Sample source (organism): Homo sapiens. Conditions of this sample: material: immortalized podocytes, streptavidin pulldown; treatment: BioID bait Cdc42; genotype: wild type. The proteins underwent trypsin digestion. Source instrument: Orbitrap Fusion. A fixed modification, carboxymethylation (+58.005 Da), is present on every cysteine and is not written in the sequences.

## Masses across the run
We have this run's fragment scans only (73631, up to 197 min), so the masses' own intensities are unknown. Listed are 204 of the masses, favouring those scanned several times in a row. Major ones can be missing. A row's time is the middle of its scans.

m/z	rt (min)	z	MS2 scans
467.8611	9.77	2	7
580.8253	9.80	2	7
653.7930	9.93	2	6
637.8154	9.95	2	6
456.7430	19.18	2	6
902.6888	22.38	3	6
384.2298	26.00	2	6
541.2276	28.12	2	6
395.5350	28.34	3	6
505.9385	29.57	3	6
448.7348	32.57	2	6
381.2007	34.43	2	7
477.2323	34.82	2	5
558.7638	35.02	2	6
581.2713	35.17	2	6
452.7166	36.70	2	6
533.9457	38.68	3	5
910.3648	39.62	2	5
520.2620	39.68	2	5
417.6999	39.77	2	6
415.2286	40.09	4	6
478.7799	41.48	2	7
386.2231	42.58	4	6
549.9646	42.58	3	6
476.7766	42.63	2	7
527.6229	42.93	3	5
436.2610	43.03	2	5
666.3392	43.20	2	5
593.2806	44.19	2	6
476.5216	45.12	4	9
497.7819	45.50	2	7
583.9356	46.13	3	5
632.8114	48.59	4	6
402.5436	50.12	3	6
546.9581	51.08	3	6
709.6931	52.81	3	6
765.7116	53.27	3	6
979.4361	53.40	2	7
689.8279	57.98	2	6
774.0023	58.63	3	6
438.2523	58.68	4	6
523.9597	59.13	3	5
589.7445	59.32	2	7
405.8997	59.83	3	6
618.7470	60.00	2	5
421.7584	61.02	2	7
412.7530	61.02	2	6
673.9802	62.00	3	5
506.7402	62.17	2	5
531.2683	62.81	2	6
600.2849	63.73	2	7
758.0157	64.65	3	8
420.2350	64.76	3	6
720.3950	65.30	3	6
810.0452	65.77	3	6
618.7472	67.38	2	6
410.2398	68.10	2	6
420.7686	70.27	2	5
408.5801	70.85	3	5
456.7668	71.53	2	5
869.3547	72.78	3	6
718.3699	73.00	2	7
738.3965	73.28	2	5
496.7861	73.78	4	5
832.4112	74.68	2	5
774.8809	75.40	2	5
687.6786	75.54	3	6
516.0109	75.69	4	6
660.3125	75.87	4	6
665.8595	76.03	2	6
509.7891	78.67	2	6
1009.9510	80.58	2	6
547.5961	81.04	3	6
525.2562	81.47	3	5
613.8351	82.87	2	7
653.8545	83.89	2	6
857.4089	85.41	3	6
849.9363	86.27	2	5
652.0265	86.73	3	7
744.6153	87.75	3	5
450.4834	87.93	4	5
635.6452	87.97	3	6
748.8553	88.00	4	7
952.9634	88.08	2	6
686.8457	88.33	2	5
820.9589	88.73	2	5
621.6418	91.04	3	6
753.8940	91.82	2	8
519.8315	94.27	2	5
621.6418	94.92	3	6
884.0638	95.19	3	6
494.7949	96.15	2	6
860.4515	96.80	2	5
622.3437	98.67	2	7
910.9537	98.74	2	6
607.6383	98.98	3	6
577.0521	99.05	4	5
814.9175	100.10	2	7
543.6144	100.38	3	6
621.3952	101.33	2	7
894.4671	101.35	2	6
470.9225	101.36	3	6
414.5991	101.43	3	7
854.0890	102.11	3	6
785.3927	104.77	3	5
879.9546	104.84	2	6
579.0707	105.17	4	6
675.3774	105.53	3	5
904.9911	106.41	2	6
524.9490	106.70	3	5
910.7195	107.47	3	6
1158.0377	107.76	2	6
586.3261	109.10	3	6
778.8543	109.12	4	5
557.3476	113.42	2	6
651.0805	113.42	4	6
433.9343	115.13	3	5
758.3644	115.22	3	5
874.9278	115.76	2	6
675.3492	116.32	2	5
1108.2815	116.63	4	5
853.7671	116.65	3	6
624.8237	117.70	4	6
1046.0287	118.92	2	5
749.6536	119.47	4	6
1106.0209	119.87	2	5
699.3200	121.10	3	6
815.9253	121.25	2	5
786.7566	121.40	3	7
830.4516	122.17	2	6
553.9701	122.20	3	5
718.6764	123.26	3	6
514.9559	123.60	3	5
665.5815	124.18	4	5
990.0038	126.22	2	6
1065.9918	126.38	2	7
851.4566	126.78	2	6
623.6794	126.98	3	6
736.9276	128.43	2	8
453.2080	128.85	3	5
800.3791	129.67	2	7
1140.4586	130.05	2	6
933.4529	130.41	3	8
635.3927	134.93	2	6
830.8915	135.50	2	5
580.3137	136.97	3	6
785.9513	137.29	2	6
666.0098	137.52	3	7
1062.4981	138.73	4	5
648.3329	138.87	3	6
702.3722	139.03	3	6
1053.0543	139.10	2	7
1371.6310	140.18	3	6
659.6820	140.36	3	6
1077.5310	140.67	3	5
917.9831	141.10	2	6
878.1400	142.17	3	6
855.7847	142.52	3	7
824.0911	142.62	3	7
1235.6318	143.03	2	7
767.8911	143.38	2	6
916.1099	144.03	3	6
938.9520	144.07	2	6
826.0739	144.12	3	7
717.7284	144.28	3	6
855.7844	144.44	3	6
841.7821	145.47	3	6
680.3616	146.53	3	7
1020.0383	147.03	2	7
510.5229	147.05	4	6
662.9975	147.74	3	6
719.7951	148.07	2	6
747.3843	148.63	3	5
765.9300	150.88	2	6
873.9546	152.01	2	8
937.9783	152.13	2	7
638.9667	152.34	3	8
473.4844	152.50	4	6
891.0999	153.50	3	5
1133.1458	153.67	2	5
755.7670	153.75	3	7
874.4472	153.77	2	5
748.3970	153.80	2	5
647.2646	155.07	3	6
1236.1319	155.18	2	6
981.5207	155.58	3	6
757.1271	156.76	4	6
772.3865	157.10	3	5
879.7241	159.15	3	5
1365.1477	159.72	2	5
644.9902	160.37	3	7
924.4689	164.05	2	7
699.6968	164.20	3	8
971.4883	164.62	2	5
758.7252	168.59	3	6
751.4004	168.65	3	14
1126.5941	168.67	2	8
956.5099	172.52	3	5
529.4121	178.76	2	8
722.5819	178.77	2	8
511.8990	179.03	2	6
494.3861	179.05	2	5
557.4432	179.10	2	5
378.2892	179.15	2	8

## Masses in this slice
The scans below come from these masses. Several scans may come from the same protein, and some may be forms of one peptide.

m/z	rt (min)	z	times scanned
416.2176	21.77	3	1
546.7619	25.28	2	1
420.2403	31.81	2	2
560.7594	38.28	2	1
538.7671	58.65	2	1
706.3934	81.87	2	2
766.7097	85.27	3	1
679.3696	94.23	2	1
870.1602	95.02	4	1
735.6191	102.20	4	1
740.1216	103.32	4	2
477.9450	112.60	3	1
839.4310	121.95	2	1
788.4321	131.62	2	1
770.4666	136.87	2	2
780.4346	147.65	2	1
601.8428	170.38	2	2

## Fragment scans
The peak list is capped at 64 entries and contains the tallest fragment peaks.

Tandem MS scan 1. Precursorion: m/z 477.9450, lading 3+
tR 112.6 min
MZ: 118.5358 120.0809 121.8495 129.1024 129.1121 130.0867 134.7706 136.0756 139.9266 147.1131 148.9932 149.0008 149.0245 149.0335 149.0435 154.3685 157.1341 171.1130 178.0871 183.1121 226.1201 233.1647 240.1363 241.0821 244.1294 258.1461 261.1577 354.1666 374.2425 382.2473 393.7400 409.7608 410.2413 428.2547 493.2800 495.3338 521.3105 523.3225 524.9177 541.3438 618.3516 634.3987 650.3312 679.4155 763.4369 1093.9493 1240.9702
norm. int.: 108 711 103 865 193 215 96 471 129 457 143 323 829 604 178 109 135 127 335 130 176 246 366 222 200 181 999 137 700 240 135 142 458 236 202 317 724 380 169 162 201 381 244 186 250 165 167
Best hit: EKGILQELFLNK 99%
From: Serine/threonine-protein phosphatase 1 regulatory subunit 10 (PPP1R10, Q96QC0)
Fragment ions:
| m/z | ion |
|---|---|
| 120.0809 | Imm-F |
| 129.1024 | y1-H2O |
| 130.0867 | y1-NH3 |
| 147.1131 | y1 |
| 171.1130 | internal-GI |
| 240.1363 | b2-H2O |
| 244.1294 | y2-NH3 |
| 258.1461 | b2 |
| 261.1577 | y2 |
| 374.2425 | y3 |
| 410.2413 | b4-H2O |
| 428.2547 | b4 |
| 521.3105 | y4 |
| 523.3225 | b5-H2O |
| 541.3438 | b5 |
| 634.3987 | y5 |
| 763.4369 | y6 |

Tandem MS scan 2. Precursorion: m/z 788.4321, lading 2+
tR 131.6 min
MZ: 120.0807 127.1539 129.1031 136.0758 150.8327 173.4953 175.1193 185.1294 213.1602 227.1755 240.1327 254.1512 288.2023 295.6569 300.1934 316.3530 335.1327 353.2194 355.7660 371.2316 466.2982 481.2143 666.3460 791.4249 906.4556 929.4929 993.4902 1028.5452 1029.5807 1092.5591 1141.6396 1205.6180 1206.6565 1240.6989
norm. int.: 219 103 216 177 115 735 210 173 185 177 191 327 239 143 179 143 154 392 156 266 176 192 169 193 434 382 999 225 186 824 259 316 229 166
Best hit: LASVLVSDWM[Oxidation]AVIR 99%
From: Serine/threonine-protein phosphatase 1 regulatory subunit 10 (PPP1R10, Q96QC0)
Fragment ions:
| m/z | ion |
|---|---|
| 175.1193 | y1 |
| 185.1294 | b2 |
| 213.1602 | internal-VL |
| 254.1512 | b3-H2O |
| 288.2023 | y2 |
| 300.1934 | internal-SVL |
| 353.2194 | b4-H2O |
| 371.2316 | b4 |
| 466.2982 | b5-H2O |
| 791.4249 | y6 |
| 906.4556 | y7 |
| 929.4929 | y8-CH4SO |
| 993.4902 | y8 |
| 1092.5591 | y9 |
| 1141.6396 | y10-CH4SO |

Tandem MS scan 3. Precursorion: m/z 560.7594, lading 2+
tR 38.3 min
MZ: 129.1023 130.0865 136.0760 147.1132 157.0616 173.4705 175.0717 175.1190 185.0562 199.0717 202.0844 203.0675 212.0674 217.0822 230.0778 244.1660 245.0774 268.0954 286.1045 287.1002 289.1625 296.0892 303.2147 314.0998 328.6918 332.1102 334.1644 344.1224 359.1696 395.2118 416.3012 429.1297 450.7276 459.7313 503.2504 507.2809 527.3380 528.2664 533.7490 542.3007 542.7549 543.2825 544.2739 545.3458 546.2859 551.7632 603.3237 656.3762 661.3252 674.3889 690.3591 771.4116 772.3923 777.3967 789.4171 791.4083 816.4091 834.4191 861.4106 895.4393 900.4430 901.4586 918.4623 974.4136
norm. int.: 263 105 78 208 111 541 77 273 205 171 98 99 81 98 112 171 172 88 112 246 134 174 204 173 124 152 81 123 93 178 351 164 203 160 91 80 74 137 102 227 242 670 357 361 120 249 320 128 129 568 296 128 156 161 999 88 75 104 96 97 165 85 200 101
Best hit: [Formyl]-SSEDEELRK 85%
From: Serine/threonine-protein phosphatase 1 regulatory subunit 10 (PPP1R10, Q96QC0)
Fragment ions:
| m/z | ion |
|---|---|
| 129.1023 | y1-H2O |
| 130.0865 | y1-NH3 |
| 147.1132 | y1 |
| 175.0717 | a2 |
| 185.0562 | b2-H2O |
| 199.0717 | internal-SE-H2O |
| 203.0675 | b2 |
| 217.0822 | internal-SE |
| 245.0774 | internal-ED |
| 303.2147 | y2 |
| 314.0998 | b3-H2O |
| 328.6918 | y5-H2O++ |
| 332.1102 | b3 |
| 395.2118 | y6++ |
| 416.3012 | y3 |
| 429.1297 | b4-H2O |
| 450.7276 | y7-H2O++ |
| 459.7313 | y7++ |
| 503.2504 | y8++ |
| 527.3380 | y4-H2O |
| 545.3458 | y4 |
| 551.7632 | precursor-H2O++ |
| 656.3762 | y5-H2O |
| 674.3889 | y5 |
| 771.4116 | y6-H2O |
| 772.3923 | y6-NH3 |
| 789.4171 | y6 |
| 900.4430 | y7-H2O |
| 918.4623 | y7 |
| 974.4136 | b8 |

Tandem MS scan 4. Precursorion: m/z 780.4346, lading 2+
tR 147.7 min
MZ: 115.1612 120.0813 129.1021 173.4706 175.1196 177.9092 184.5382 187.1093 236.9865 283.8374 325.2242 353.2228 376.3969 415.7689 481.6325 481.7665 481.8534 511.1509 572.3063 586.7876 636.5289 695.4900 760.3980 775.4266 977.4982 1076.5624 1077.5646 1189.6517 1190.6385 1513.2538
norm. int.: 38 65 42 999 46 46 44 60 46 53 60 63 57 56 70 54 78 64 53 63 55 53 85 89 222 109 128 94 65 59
Against scan 2, this peptide measures about 15.99 Da lighter. Shared peaks include scan 2's y1. Moved by the same mass: that scan's y6 to 775.4266, y8 to 977.4982, y9 to 1076.5624.
Best hit: LASVLVSDWMAVIR 90%
From: Serine/threonine-protein phosphatase 1 regulatory subunit 10 (PPP1R10, Q96QC0)
Fragment ions:
| m/z | ion |
|---|---|
| 175.1196 | y1 |
| 353.2228 | b4-H2O |
| 775.4266 | y6 |
| 977.4982 | y8 |
| 1076.5624 | y9 |
| 1077.5646 | y9 13C |
| 1189.6517 | y10 |

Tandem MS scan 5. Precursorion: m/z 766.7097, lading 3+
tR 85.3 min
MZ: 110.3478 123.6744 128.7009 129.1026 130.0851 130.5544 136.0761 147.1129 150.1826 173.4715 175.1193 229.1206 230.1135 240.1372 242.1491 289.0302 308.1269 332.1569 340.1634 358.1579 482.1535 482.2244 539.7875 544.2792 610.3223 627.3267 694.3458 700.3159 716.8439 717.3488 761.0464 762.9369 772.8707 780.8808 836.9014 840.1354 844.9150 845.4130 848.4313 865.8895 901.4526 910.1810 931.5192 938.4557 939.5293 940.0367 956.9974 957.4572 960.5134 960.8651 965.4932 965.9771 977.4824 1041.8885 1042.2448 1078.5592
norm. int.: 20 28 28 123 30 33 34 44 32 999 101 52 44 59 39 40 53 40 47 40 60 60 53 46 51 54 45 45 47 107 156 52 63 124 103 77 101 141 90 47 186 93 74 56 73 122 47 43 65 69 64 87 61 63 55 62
Best hit: [Gln->pyro-Glu]-QKEQLQQCQAEEEAGLLRR 90%
From: Isoform 2 of Serine/threonine-protein kinase TAO2 (TAOK2, Q9UL54-2) (or a close relative)
Fragment ions:
| m/z | ion |
|---|---|
| 175.1193 | y1 |
| 240.1372 | b2 |
| 610.3223 | b5 |
| 627.3267 | y11-H2O++ |
| 716.8439 | y12++ |
| 761.0464 | precursor-NH3+++ |
| 780.8808 | y13++ |
| 844.9150 | y14++ |
| 845.4130 | y14++ 13C |
| 848.4313 | b7-H2O |
| 901.4526 | y15++ |
| 965.4932 | y16++ |

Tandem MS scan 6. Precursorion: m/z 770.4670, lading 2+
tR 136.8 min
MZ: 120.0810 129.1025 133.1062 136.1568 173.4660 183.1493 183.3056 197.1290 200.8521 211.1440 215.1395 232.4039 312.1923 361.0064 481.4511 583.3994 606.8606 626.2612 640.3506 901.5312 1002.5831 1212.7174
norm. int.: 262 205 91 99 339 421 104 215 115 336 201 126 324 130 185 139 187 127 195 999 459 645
Best hit: ITIPITPAFLGQLR 90%
From: Sterile alpha motif domain-containing protein 9 (SAMD9, Q5K651)
Fragment ions:
| m/z | ion |
|---|---|
| 120.0810 | Imm-F |
| 183.1493 | internal-IP-CO |
| 197.1290 | b2-H2O |
| 211.1440 | internal-IP |
| 215.1395 | b2 |
| 312.1923 | internal-TIP |
| 606.8606 | y11++ |
| 901.5312 | y8 |
| 1002.5831 | y9 |
| 1212.7174 | y11 |

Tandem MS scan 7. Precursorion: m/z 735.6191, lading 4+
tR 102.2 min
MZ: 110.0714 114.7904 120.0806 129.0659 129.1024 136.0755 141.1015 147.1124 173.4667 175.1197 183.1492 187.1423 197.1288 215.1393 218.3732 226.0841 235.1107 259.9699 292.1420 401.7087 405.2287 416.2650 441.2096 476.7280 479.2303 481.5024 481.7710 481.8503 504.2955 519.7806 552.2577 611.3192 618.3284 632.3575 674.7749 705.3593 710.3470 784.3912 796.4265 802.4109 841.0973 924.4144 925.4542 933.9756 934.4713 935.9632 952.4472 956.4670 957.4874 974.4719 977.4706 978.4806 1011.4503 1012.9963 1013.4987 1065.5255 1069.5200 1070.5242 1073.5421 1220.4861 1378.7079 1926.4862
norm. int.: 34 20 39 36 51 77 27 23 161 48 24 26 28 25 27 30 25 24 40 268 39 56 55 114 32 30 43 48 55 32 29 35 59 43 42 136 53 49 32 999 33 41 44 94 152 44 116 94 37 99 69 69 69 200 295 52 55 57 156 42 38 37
Best hit: GPHLVQSD[Dehydrated]GTVPFWAHAGNAIPSSDQIR 20%; GPHLVQSDGT[Dehydrated]VPFWAHAGNAIPSSDQIR 10%; GPHLVQS[Dehydrated]DGTVPFWAHAGNAIPSSDQIR 10%
From: Protein ERGIC-53 (LMAN1, P49257), if the peptide is right
Fragment ions, assuming the first:
| m/z | ion |
|---|---|
| 110.0714 | Imm-H |
| 120.0806 | Imm-F |
| 129.0659 | internal-AG |
| 175.1197 | y1 |
| 197.1288 | internal-VP |
| 292.1420 | b3 |
| 401.7087 | y7++ |
| 405.2287 | b4 |
| 416.2650 | y3 |
| 479.2303 | b10-NH3++ |
| 504.2955 | b5 |
| 618.3284 | y5 |
| 632.3575 | b6 |
| 705.3593 | y6 |
| 710.3470 | y14-NH3++ |
| 784.3912 | y7-H2O |
| 802.4109 | y7 |
| 925.4542 | y17-NH3++ |
| 933.9756 | y17++ |
| 934.4713 | y17++ 13C |
| 956.4670 | b10-H2O |
| 974.4719 | b10 |
| 977.4706 | b19++ |
| 1012.9963 | b20++ |
| 1013.4987 | b20++ 13C |
| 1069.5200 | b21++ |
| 1073.5421 | b11 |

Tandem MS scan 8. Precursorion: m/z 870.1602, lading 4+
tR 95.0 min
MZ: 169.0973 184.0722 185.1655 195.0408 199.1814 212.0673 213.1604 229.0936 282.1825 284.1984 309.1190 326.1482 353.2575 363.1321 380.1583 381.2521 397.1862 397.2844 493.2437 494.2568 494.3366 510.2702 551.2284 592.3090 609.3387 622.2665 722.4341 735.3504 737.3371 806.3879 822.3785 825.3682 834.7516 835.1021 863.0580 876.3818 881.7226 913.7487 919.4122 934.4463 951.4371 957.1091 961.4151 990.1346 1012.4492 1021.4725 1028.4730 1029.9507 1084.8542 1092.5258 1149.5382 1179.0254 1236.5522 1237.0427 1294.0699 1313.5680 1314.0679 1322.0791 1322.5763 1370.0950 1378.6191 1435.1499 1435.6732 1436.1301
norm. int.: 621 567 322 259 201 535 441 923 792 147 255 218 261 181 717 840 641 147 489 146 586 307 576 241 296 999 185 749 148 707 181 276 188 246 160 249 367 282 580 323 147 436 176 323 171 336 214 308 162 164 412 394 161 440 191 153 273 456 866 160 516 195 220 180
Best hit: NNPAIVIIGNN[Deamidated]GQIHYDHQNDGASQALASCQR 90%; NNPAIVIIGN[Deamidated]NGQIHYDHQNDGASQALASCQR 5%
From: Protein ERGIC-53 (LMAN1, P49257)
Fragment ions, assuming the first:
| m/z | ion |
|---|---|
| 169.0973 | internal-PA |
| 185.1655 | internal-IV-CO |
| 212.0673 | b2-NH3 |
| 213.1604 | internal-IV |
| 229.0936 | b2 |
| 282.1825 | internal-PAI |
| 284.1984 | internal-AIV |
| 309.1190 | b3-NH3 |
| 326.1482 | b3 |
| 380.1583 | b4-NH3 |
| 381.2521 | internal-PAIV |
| 397.1862 | b4 |
| 397.2844 | internal-AIVI |
| 493.2437 | b5-NH3 |
| 494.3366 | internal-PAIVI |
| 510.2702 | b5 |
| 551.2284 | y4 |
| 592.3090 | b6-NH3 |
| 609.3387 | b6 |
| 622.2665 | y5 |
| 722.4341 | b7 |
| 735.3504 | y6 |
| 806.3879 | y7 |
| 822.3785 | y15++ |
| 881.7226 | y24+++ |
| 919.4122 | y25+++ |
| 934.4463 | y8 |
| 957.1091 | y26+++ |
| 961.4151 | y17++ |
| 990.1346 | y27+++ |
| 1021.4725 | y9 |
| 1029.9507 | y18++ |
| 1092.5258 | y10 |
| 1149.5382 | y11 |
| 1179.0254 | y21++ |
| 1236.5522 | y22++ |
| 1313.5680 | y24-NH3++ |
| 1314.0679 | y24-NH3++ 13C |
| 1322.0791 | y24++ |
| 1322.5763 | y24++ 13C |
| 1370.0950 | y25-NH3++ |
| 1378.6191 | y13 |
| 1435.1499 | y26++ |

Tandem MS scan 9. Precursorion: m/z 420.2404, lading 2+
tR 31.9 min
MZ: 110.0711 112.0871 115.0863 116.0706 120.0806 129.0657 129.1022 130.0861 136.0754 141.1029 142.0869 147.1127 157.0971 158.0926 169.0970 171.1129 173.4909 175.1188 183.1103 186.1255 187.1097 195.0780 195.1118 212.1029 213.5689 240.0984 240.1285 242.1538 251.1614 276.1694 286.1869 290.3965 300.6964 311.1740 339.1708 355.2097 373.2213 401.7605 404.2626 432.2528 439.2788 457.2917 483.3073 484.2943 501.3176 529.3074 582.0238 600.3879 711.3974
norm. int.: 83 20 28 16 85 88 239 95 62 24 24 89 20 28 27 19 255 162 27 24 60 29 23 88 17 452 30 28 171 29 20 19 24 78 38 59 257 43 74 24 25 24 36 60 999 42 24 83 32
Best hit: [Gln->pyro-Glu]-QQVPTRK 95%
From: Translation initiation factor eIF2B subunit delta (EIF2B4, Q9UI10)
Fragment ions:
| m/z | ion |
|---|---|
| 112.0871 | Imm-R-NH3 |
| 129.1022 | y1-H2O |
| 130.0861 | y1-NH3 |
| 147.1127 | y1 |
| 212.1029 | a2 |
| 240.0984 | b2 |
| 242.1538 | y4-H2O++ |
| 251.1614 | y4++ |
| 286.1869 | y2-NH3 |
| 300.6964 | y5++ |
| 311.1740 | a3 |
| 339.1708 | b3 |
| 355.2097 | internal-PTR |
| 404.2626 | y3 |
| 483.3073 | y4-H2O |
| 484.2943 | y4-NH3 |
| 501.3176 | y4 |
| 600.3879 | y5 |

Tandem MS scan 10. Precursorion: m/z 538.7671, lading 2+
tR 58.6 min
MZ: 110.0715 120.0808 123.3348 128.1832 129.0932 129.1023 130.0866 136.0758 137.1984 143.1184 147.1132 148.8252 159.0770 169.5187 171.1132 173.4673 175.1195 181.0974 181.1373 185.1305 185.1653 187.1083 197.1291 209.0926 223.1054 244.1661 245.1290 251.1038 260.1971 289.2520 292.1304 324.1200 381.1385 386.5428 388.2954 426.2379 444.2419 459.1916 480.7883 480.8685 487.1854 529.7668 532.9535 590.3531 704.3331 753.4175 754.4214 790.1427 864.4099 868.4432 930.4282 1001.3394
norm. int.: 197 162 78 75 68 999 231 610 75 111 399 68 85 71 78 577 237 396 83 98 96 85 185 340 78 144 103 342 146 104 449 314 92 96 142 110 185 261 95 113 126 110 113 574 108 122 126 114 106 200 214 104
Best hit: [Gln->pyro-Glu]-QPDYSDKIK 99%
From: Serine/threonine-protein phosphatase 1 regulatory subunit 10 (PPP1R10, Q96QC0)
Fragment ions:
| m/z | ion |
|---|---|
| 129.1023 | y1-H2O |
| 130.0866 | y1-NH3 |
| 136.0758 | Imm-Y |
| 147.1132 | y1 |
| 181.0974 | a2 |
| 209.0926 | b2 |
| 260.1971 | y2 |
| 324.1200 | b3 |
| 388.2954 | y3 |
| 459.1916 | a4 |
| 487.1854 | b4 |
| 529.7668 | precursor-H2O++ |
| 590.3531 | y5 |
| 753.4175 | y6 |
| 868.4432 | y7 |
| 930.4282 | b8 |

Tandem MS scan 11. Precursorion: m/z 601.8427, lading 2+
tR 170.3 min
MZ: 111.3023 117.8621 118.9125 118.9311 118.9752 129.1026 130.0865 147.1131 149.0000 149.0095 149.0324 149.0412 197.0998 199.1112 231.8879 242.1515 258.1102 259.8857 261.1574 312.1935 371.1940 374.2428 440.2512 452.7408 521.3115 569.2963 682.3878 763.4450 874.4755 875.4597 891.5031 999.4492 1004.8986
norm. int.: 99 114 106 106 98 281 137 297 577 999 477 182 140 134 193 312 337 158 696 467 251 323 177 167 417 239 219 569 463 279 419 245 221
Relative to scan 1, this peptide measures about 229.14 Da lighter. The peaks in common include scan 1's y1, y2, y3, y4 and y6. Moved by the same mass: that scan's b4 to 199.1112 (b2 here), b5 to 312.1935 (b3 here).
Best hit: [Formyl]-GILQELFLNK 90%
From: Serine/threonine-protein phosphatase 1 regulatory subunit 10 (PPP1R10, Q96QC0)
Fragment ions:
| m/z | ion |
|---|---|
| 129.1026 | y1-H2O |
| 130.0865 | y1-NH3 |
| 147.1131 | y1 |
| 199.1112 | b2 |
| 242.1515 | internal-LQ |
| 258.1102 | internal-QE |
| 261.1574 | y2 |
| 312.1935 | b3 |
| 371.1940 | internal-LQE |
| 374.2428 | y3 |
| 440.2512 | b4 |
| 521.3115 | y4 |
| 569.2963 | b5 |
| 682.3878 | b6 |
| 763.4450 | y6 |
| 874.4755 | y7-NH3 |
| 891.5031 | y7 |

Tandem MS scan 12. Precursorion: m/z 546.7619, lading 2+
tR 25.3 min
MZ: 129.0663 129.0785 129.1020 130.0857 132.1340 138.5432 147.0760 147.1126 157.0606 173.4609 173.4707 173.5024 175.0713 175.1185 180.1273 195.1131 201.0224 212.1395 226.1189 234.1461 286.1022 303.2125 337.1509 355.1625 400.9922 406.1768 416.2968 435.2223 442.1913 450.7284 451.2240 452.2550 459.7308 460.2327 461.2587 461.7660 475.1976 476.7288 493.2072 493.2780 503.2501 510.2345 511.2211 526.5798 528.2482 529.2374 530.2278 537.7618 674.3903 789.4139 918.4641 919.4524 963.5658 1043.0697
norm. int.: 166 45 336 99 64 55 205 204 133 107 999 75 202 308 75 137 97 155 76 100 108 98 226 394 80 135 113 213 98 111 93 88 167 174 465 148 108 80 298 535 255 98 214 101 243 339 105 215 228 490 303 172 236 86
Against scan 3, this peptide measures about 28.00 Da lighter. The peaks in common include that scan's y1, y2, y3, y5, y6, y7, y7++ and y8++. Shifted by that mass: that scan's b2 to 175.0713.
Best hit: SSEDEELRK 99%
From: Serine/threonine-protein phosphatase 1 regulatory subunit 10 (PPP1R10, Q96QC0)
Fragment ions:
| m/z | ion |
|---|---|
| 129.1020 | y1-H2O |
| 130.0857 | y1-NH3 |
| 147.0760 | a2 |
| 147.1126 | y1 |
| 157.0606 | b2-H2O |
| 175.0713 | b2 |
| 286.1022 | b3-H2O |
| 303.2125 | y2 |
| 416.2968 | y3 |
| 450.7284 | y7-H2O++ |
| 451.2240 | y7-NH3++ |
| 459.7308 | y7++ |
| 460.2327 | y7++ 13C |
| 503.2501 | y8++ |
| 537.7618 | precursor-H2O++ |
| 674.3903 | y5 |
| 789.4139 | y6 |
| 918.4641 | y7 |

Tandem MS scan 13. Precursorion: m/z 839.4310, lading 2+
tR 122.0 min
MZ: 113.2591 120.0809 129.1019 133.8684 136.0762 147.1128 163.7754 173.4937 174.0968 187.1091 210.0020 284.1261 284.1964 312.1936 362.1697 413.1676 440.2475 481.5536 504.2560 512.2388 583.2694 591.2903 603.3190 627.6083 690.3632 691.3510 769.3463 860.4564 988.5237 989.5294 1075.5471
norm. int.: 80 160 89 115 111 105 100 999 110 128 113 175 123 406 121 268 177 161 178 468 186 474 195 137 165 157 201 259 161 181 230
Best hit: [Formyl]-LGLQYSQGLVSGSNAR 40%
From: Translation initiation factor eIF2B subunit delta (EIF2B4, Q9UI10), if the peptide is right
Fragment ions:
| m/z | ion |
|---|---|
| 136.0762 | Imm-Y |
| 284.1964 | a3 |
| 312.1936 | b3 |
| 440.2475 | b4 |
| 504.2560 | y5 |
| 591.2903 | y6 |
| 603.3190 | b5 |
| 690.3632 | y7 |
| 860.4564 | y9 |
| 988.5237 | b9 |
| 989.5294 | b9 13C |
| 1075.5471 | y11 |

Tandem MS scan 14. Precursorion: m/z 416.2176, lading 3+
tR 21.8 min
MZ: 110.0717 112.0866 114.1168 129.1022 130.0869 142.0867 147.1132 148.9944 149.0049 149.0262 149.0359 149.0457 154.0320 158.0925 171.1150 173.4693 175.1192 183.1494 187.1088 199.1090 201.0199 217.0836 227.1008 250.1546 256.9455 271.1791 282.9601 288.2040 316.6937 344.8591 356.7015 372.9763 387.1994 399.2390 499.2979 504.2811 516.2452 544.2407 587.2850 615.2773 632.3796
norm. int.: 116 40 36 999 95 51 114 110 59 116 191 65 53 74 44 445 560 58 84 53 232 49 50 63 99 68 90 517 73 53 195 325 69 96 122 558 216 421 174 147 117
Best hit: REEEAKSELR 99%
From: Translation initiation factor eIF2B subunit delta (EIF2B4, Q9UI10)
Fragment ions:
| m/z | ion |
|---|---|
| 112.0866 | Imm-R-NH3 |
| 158.0925 | y1-NH3 |
| 175.1192 | y1 |
| 271.1791 | y2-NH3 |
| 288.2040 | y2 |
| 316.6937 | y5++ |
| 387.1994 | a3 |
| 399.2390 | y3-H2O |
| 504.2811 | y4 |
| 516.2452 | a4 |
| 544.2407 | b4 |
| 587.2850 | a5 |
| 615.2773 | b5 |
| 632.3796 | y5 |

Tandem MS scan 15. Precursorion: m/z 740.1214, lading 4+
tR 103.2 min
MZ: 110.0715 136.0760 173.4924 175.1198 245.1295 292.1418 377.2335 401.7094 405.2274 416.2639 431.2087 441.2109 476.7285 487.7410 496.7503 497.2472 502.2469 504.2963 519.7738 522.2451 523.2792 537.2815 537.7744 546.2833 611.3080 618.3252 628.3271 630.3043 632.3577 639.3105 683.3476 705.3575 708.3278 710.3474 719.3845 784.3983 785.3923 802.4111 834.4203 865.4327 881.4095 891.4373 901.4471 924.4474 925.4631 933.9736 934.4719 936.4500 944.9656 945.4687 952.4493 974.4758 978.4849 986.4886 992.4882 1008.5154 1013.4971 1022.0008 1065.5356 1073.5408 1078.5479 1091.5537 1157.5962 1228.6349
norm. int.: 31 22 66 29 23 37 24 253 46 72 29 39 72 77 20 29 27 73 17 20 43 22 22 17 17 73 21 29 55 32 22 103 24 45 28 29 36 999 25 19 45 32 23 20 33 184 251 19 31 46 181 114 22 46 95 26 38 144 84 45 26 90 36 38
Best hit: GPHLVQSDGTVPFWAHAGNAIPSSDQIR 99%
From: Protein ERGIC-53 (LMAN1, P49257)
Fragment ions:
| m/z | ion |
|---|---|
| 110.0715 | Imm-H |
| 175.1198 | y1 |
| 245.1295 | internal-PF |
| 292.1418 | b3 |
| 377.2335 | a4 |
| 401.7094 | y7++ |
| 405.2274 | b4 |
| 416.2639 | y3 |
| 431.2087 | internal-PFW |
| 487.7410 | b10-H2O++ |
| 496.7503 | b10++ |
| 502.2469 | internal-PFWA |
| 504.2963 | b5 |
| 537.2815 | b11-H2O++ |
| 537.7744 | b11-NH3++ |
| 546.2833 | b11++ |
| 618.3252 | y5 |
| 632.3577 | b6 |
| 639.3105 | internal-PFWAH |
| 683.3476 | y13++ |
| 705.3575 | y6 |
| 710.3474 | internal-PFWAHA |
| 719.3845 | b7 |
| 784.3983 | y7-H2O |
| 785.3923 | y7-NH3 |
| 802.4111 | y7 |
| 834.4203 | b8 |
| 865.4327 | b16++ |
| 891.4373 | b9 |
| 925.4631 | y17-NH3++ |
| 933.9736 | y17++ |
| 934.4719 | y17++ 13C |
| 974.4758 | b10-H2O |
| 986.4886 | b19++ |
| 992.4882 | b10 |
| 1013.4971 | b20-NH3++ |
| 1022.0008 | b20++ |
| 1073.5408 | b11-H2O |
| 1078.5479 | b21++ |
| 1091.5537 | b11 |
| 1157.5962 | y11 |
| 1228.6349 | y12 |

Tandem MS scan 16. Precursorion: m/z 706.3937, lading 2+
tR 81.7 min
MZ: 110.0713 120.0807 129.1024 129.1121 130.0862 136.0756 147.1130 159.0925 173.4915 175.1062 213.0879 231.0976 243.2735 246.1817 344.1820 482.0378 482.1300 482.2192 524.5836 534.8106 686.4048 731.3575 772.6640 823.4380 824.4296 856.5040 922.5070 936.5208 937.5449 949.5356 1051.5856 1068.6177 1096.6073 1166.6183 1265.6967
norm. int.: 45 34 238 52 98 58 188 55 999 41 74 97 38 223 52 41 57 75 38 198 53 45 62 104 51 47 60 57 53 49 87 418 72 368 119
Best hit: [Formyl]-TTLPERPLTEVK 85%
From: Serine/threonine-protein phosphatase 1 regulatory subunit 10 (PPP1R10, Q96QC0)
Fragment ions:
| m/z | ion |
|---|---|
| 129.1024 | y1-H2O |
| 130.0862 | y1-NH3 |
| 147.1130 | y1 |
| 213.0879 | b2-H2O |
| 231.0976 | b2 |
| 246.1817 | y2 |
| 344.1820 | b3 |
| 534.8106 | y9++ |
| 686.4048 | y6 |
| 823.4380 | b7 |
| 936.5208 | b8 |
| 1051.5856 | y9-NH3 |
| 1068.6177 | y9 |
| 1166.6183 | b10 |
| 1265.6967 | b11 |

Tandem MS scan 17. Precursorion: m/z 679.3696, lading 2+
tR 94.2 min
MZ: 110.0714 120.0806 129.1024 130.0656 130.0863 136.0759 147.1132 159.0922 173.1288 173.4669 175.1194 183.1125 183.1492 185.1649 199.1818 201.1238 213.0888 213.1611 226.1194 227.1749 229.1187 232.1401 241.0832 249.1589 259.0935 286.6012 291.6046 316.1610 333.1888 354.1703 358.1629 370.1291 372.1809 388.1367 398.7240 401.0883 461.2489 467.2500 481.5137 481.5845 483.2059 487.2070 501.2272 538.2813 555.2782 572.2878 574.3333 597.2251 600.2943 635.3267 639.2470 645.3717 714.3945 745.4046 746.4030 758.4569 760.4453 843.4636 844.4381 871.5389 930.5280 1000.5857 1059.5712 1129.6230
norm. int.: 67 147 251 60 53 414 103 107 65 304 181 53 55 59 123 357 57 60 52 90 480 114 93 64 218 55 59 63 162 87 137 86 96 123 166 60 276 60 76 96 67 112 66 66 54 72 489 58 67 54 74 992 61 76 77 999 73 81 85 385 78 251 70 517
Best hit: VEEELLALQTGR 99%
From: Isoform 2 of Serine/threonine-protein kinase TAO2 (TAOK2, Q9UL54-2)
Fragment ions:
| m/z | ion |
|---|---|
| 175.1194 | y1 |
| 199.1818 | internal-LL-CO |
| 201.1238 | a2 |
| 227.1749 | internal-LL |
| 229.1187 | b2 |
| 232.1401 | y2 |
| 241.0832 | internal-EE-H2O |
| 259.0935 | internal-EE |
| 316.1610 | y3-NH3 |
| 333.1888 | y3 |
| 354.1703 | internal-EEL-H2O |
| 358.1629 | b3 |
| 370.1291 | internal-EEE-H2O |
| 372.1809 | internal-EEL |
| 388.1367 | internal-EEE |
| 461.2489 | y4 |
| 487.2070 | b4 |
| 574.3333 | y5 |
| 600.2943 | b5 |
| 645.3717 | y6 |
| 758.4569 | y7 |
| 871.5389 | y8 |
| 1000.5857 | y9 |
| 1129.6230 | y10 |

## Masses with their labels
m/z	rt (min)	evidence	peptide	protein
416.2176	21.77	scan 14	REEEAKSELR	EIF2B4
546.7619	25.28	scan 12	SSEDEELRK	PPP1R10
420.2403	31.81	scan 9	[Gln->pyro-Glu]-QQVPTRK	EIF2B4
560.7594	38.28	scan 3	[Formyl]-SSEDEELRK	PPP1R10
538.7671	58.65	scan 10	[Gln->pyro-Glu]-QPDYSDKIK	PPP1R10
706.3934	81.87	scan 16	[Formyl]-TTLPERPLTEVK	PPP1R10
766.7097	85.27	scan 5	[Gln->pyro-Glu]-QKEQLQQCQAEEEAGLLRR	TAOK2 (or a close relative)
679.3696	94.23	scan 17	VEEELLALQTGR	TAOK2
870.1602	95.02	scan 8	NNPAIVIIGNN[Deamidated]GQIHYDHQNDGASQALASCQR (site uncertain)	LMAN1
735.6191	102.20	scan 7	GPHLVQSD[Dehydrated]GTVPFWAHAGNAIPSSDQIR (only a guess)	LMAN1, if the peptide is right
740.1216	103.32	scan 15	GPHLVQSDGTVPFWAHAGNAIPSSDQIR	LMAN1
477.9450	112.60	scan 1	EKGILQELFLNK	PPP1R10
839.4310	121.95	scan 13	[Formyl]-LGLQYSQGLVSGSNAR (only a guess)	EIF2B4, if the peptide is right
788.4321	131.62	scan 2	LASVLVSDWM[Oxidation]AVIR	PPP1R10
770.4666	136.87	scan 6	ITIPITPAFLGQLR	SAMD9
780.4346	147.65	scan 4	LASVLVSDWMAVIR	PPP1R10
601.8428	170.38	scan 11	[Formyl]-GILQELFLNK	PPP1R10

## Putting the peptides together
- Scans 1, 2, 3, 4, 10, 11, 12 and 16: 6 peptides of Serine/threonine-protein phosphatase 1 regulatory subunit 10 (PPP1R10, Q96QC0). These scans cover residues 123-145, 168-179, 490-501 and 603-611 of its 940 residues.
- Scans 5 and 17: 2 peptides of Isoform 2 of Serine/threonine-protein kinase TAO2 (TAOK2, Q9UL54-2). These scans cover residues 616-634 and 877-888 of its 1049 residues. 1 of the peptides could also come from a close relative.
- Scans 8 and 15: 2 peptides of Protein ERGIC-53 (LMAN1, P49257). These scans cover residues 54-81 and 161-192 of its 510 residues. Scan 7 may belong here too.
- Scans 9 and 14: 2 peptides of Translation initiation factor eIF2B subunit delta (EIF2B4, Q9UI10). These scans cover residues 165-171 and 292-301 of its 523 residues. Scan 13 may belong here too.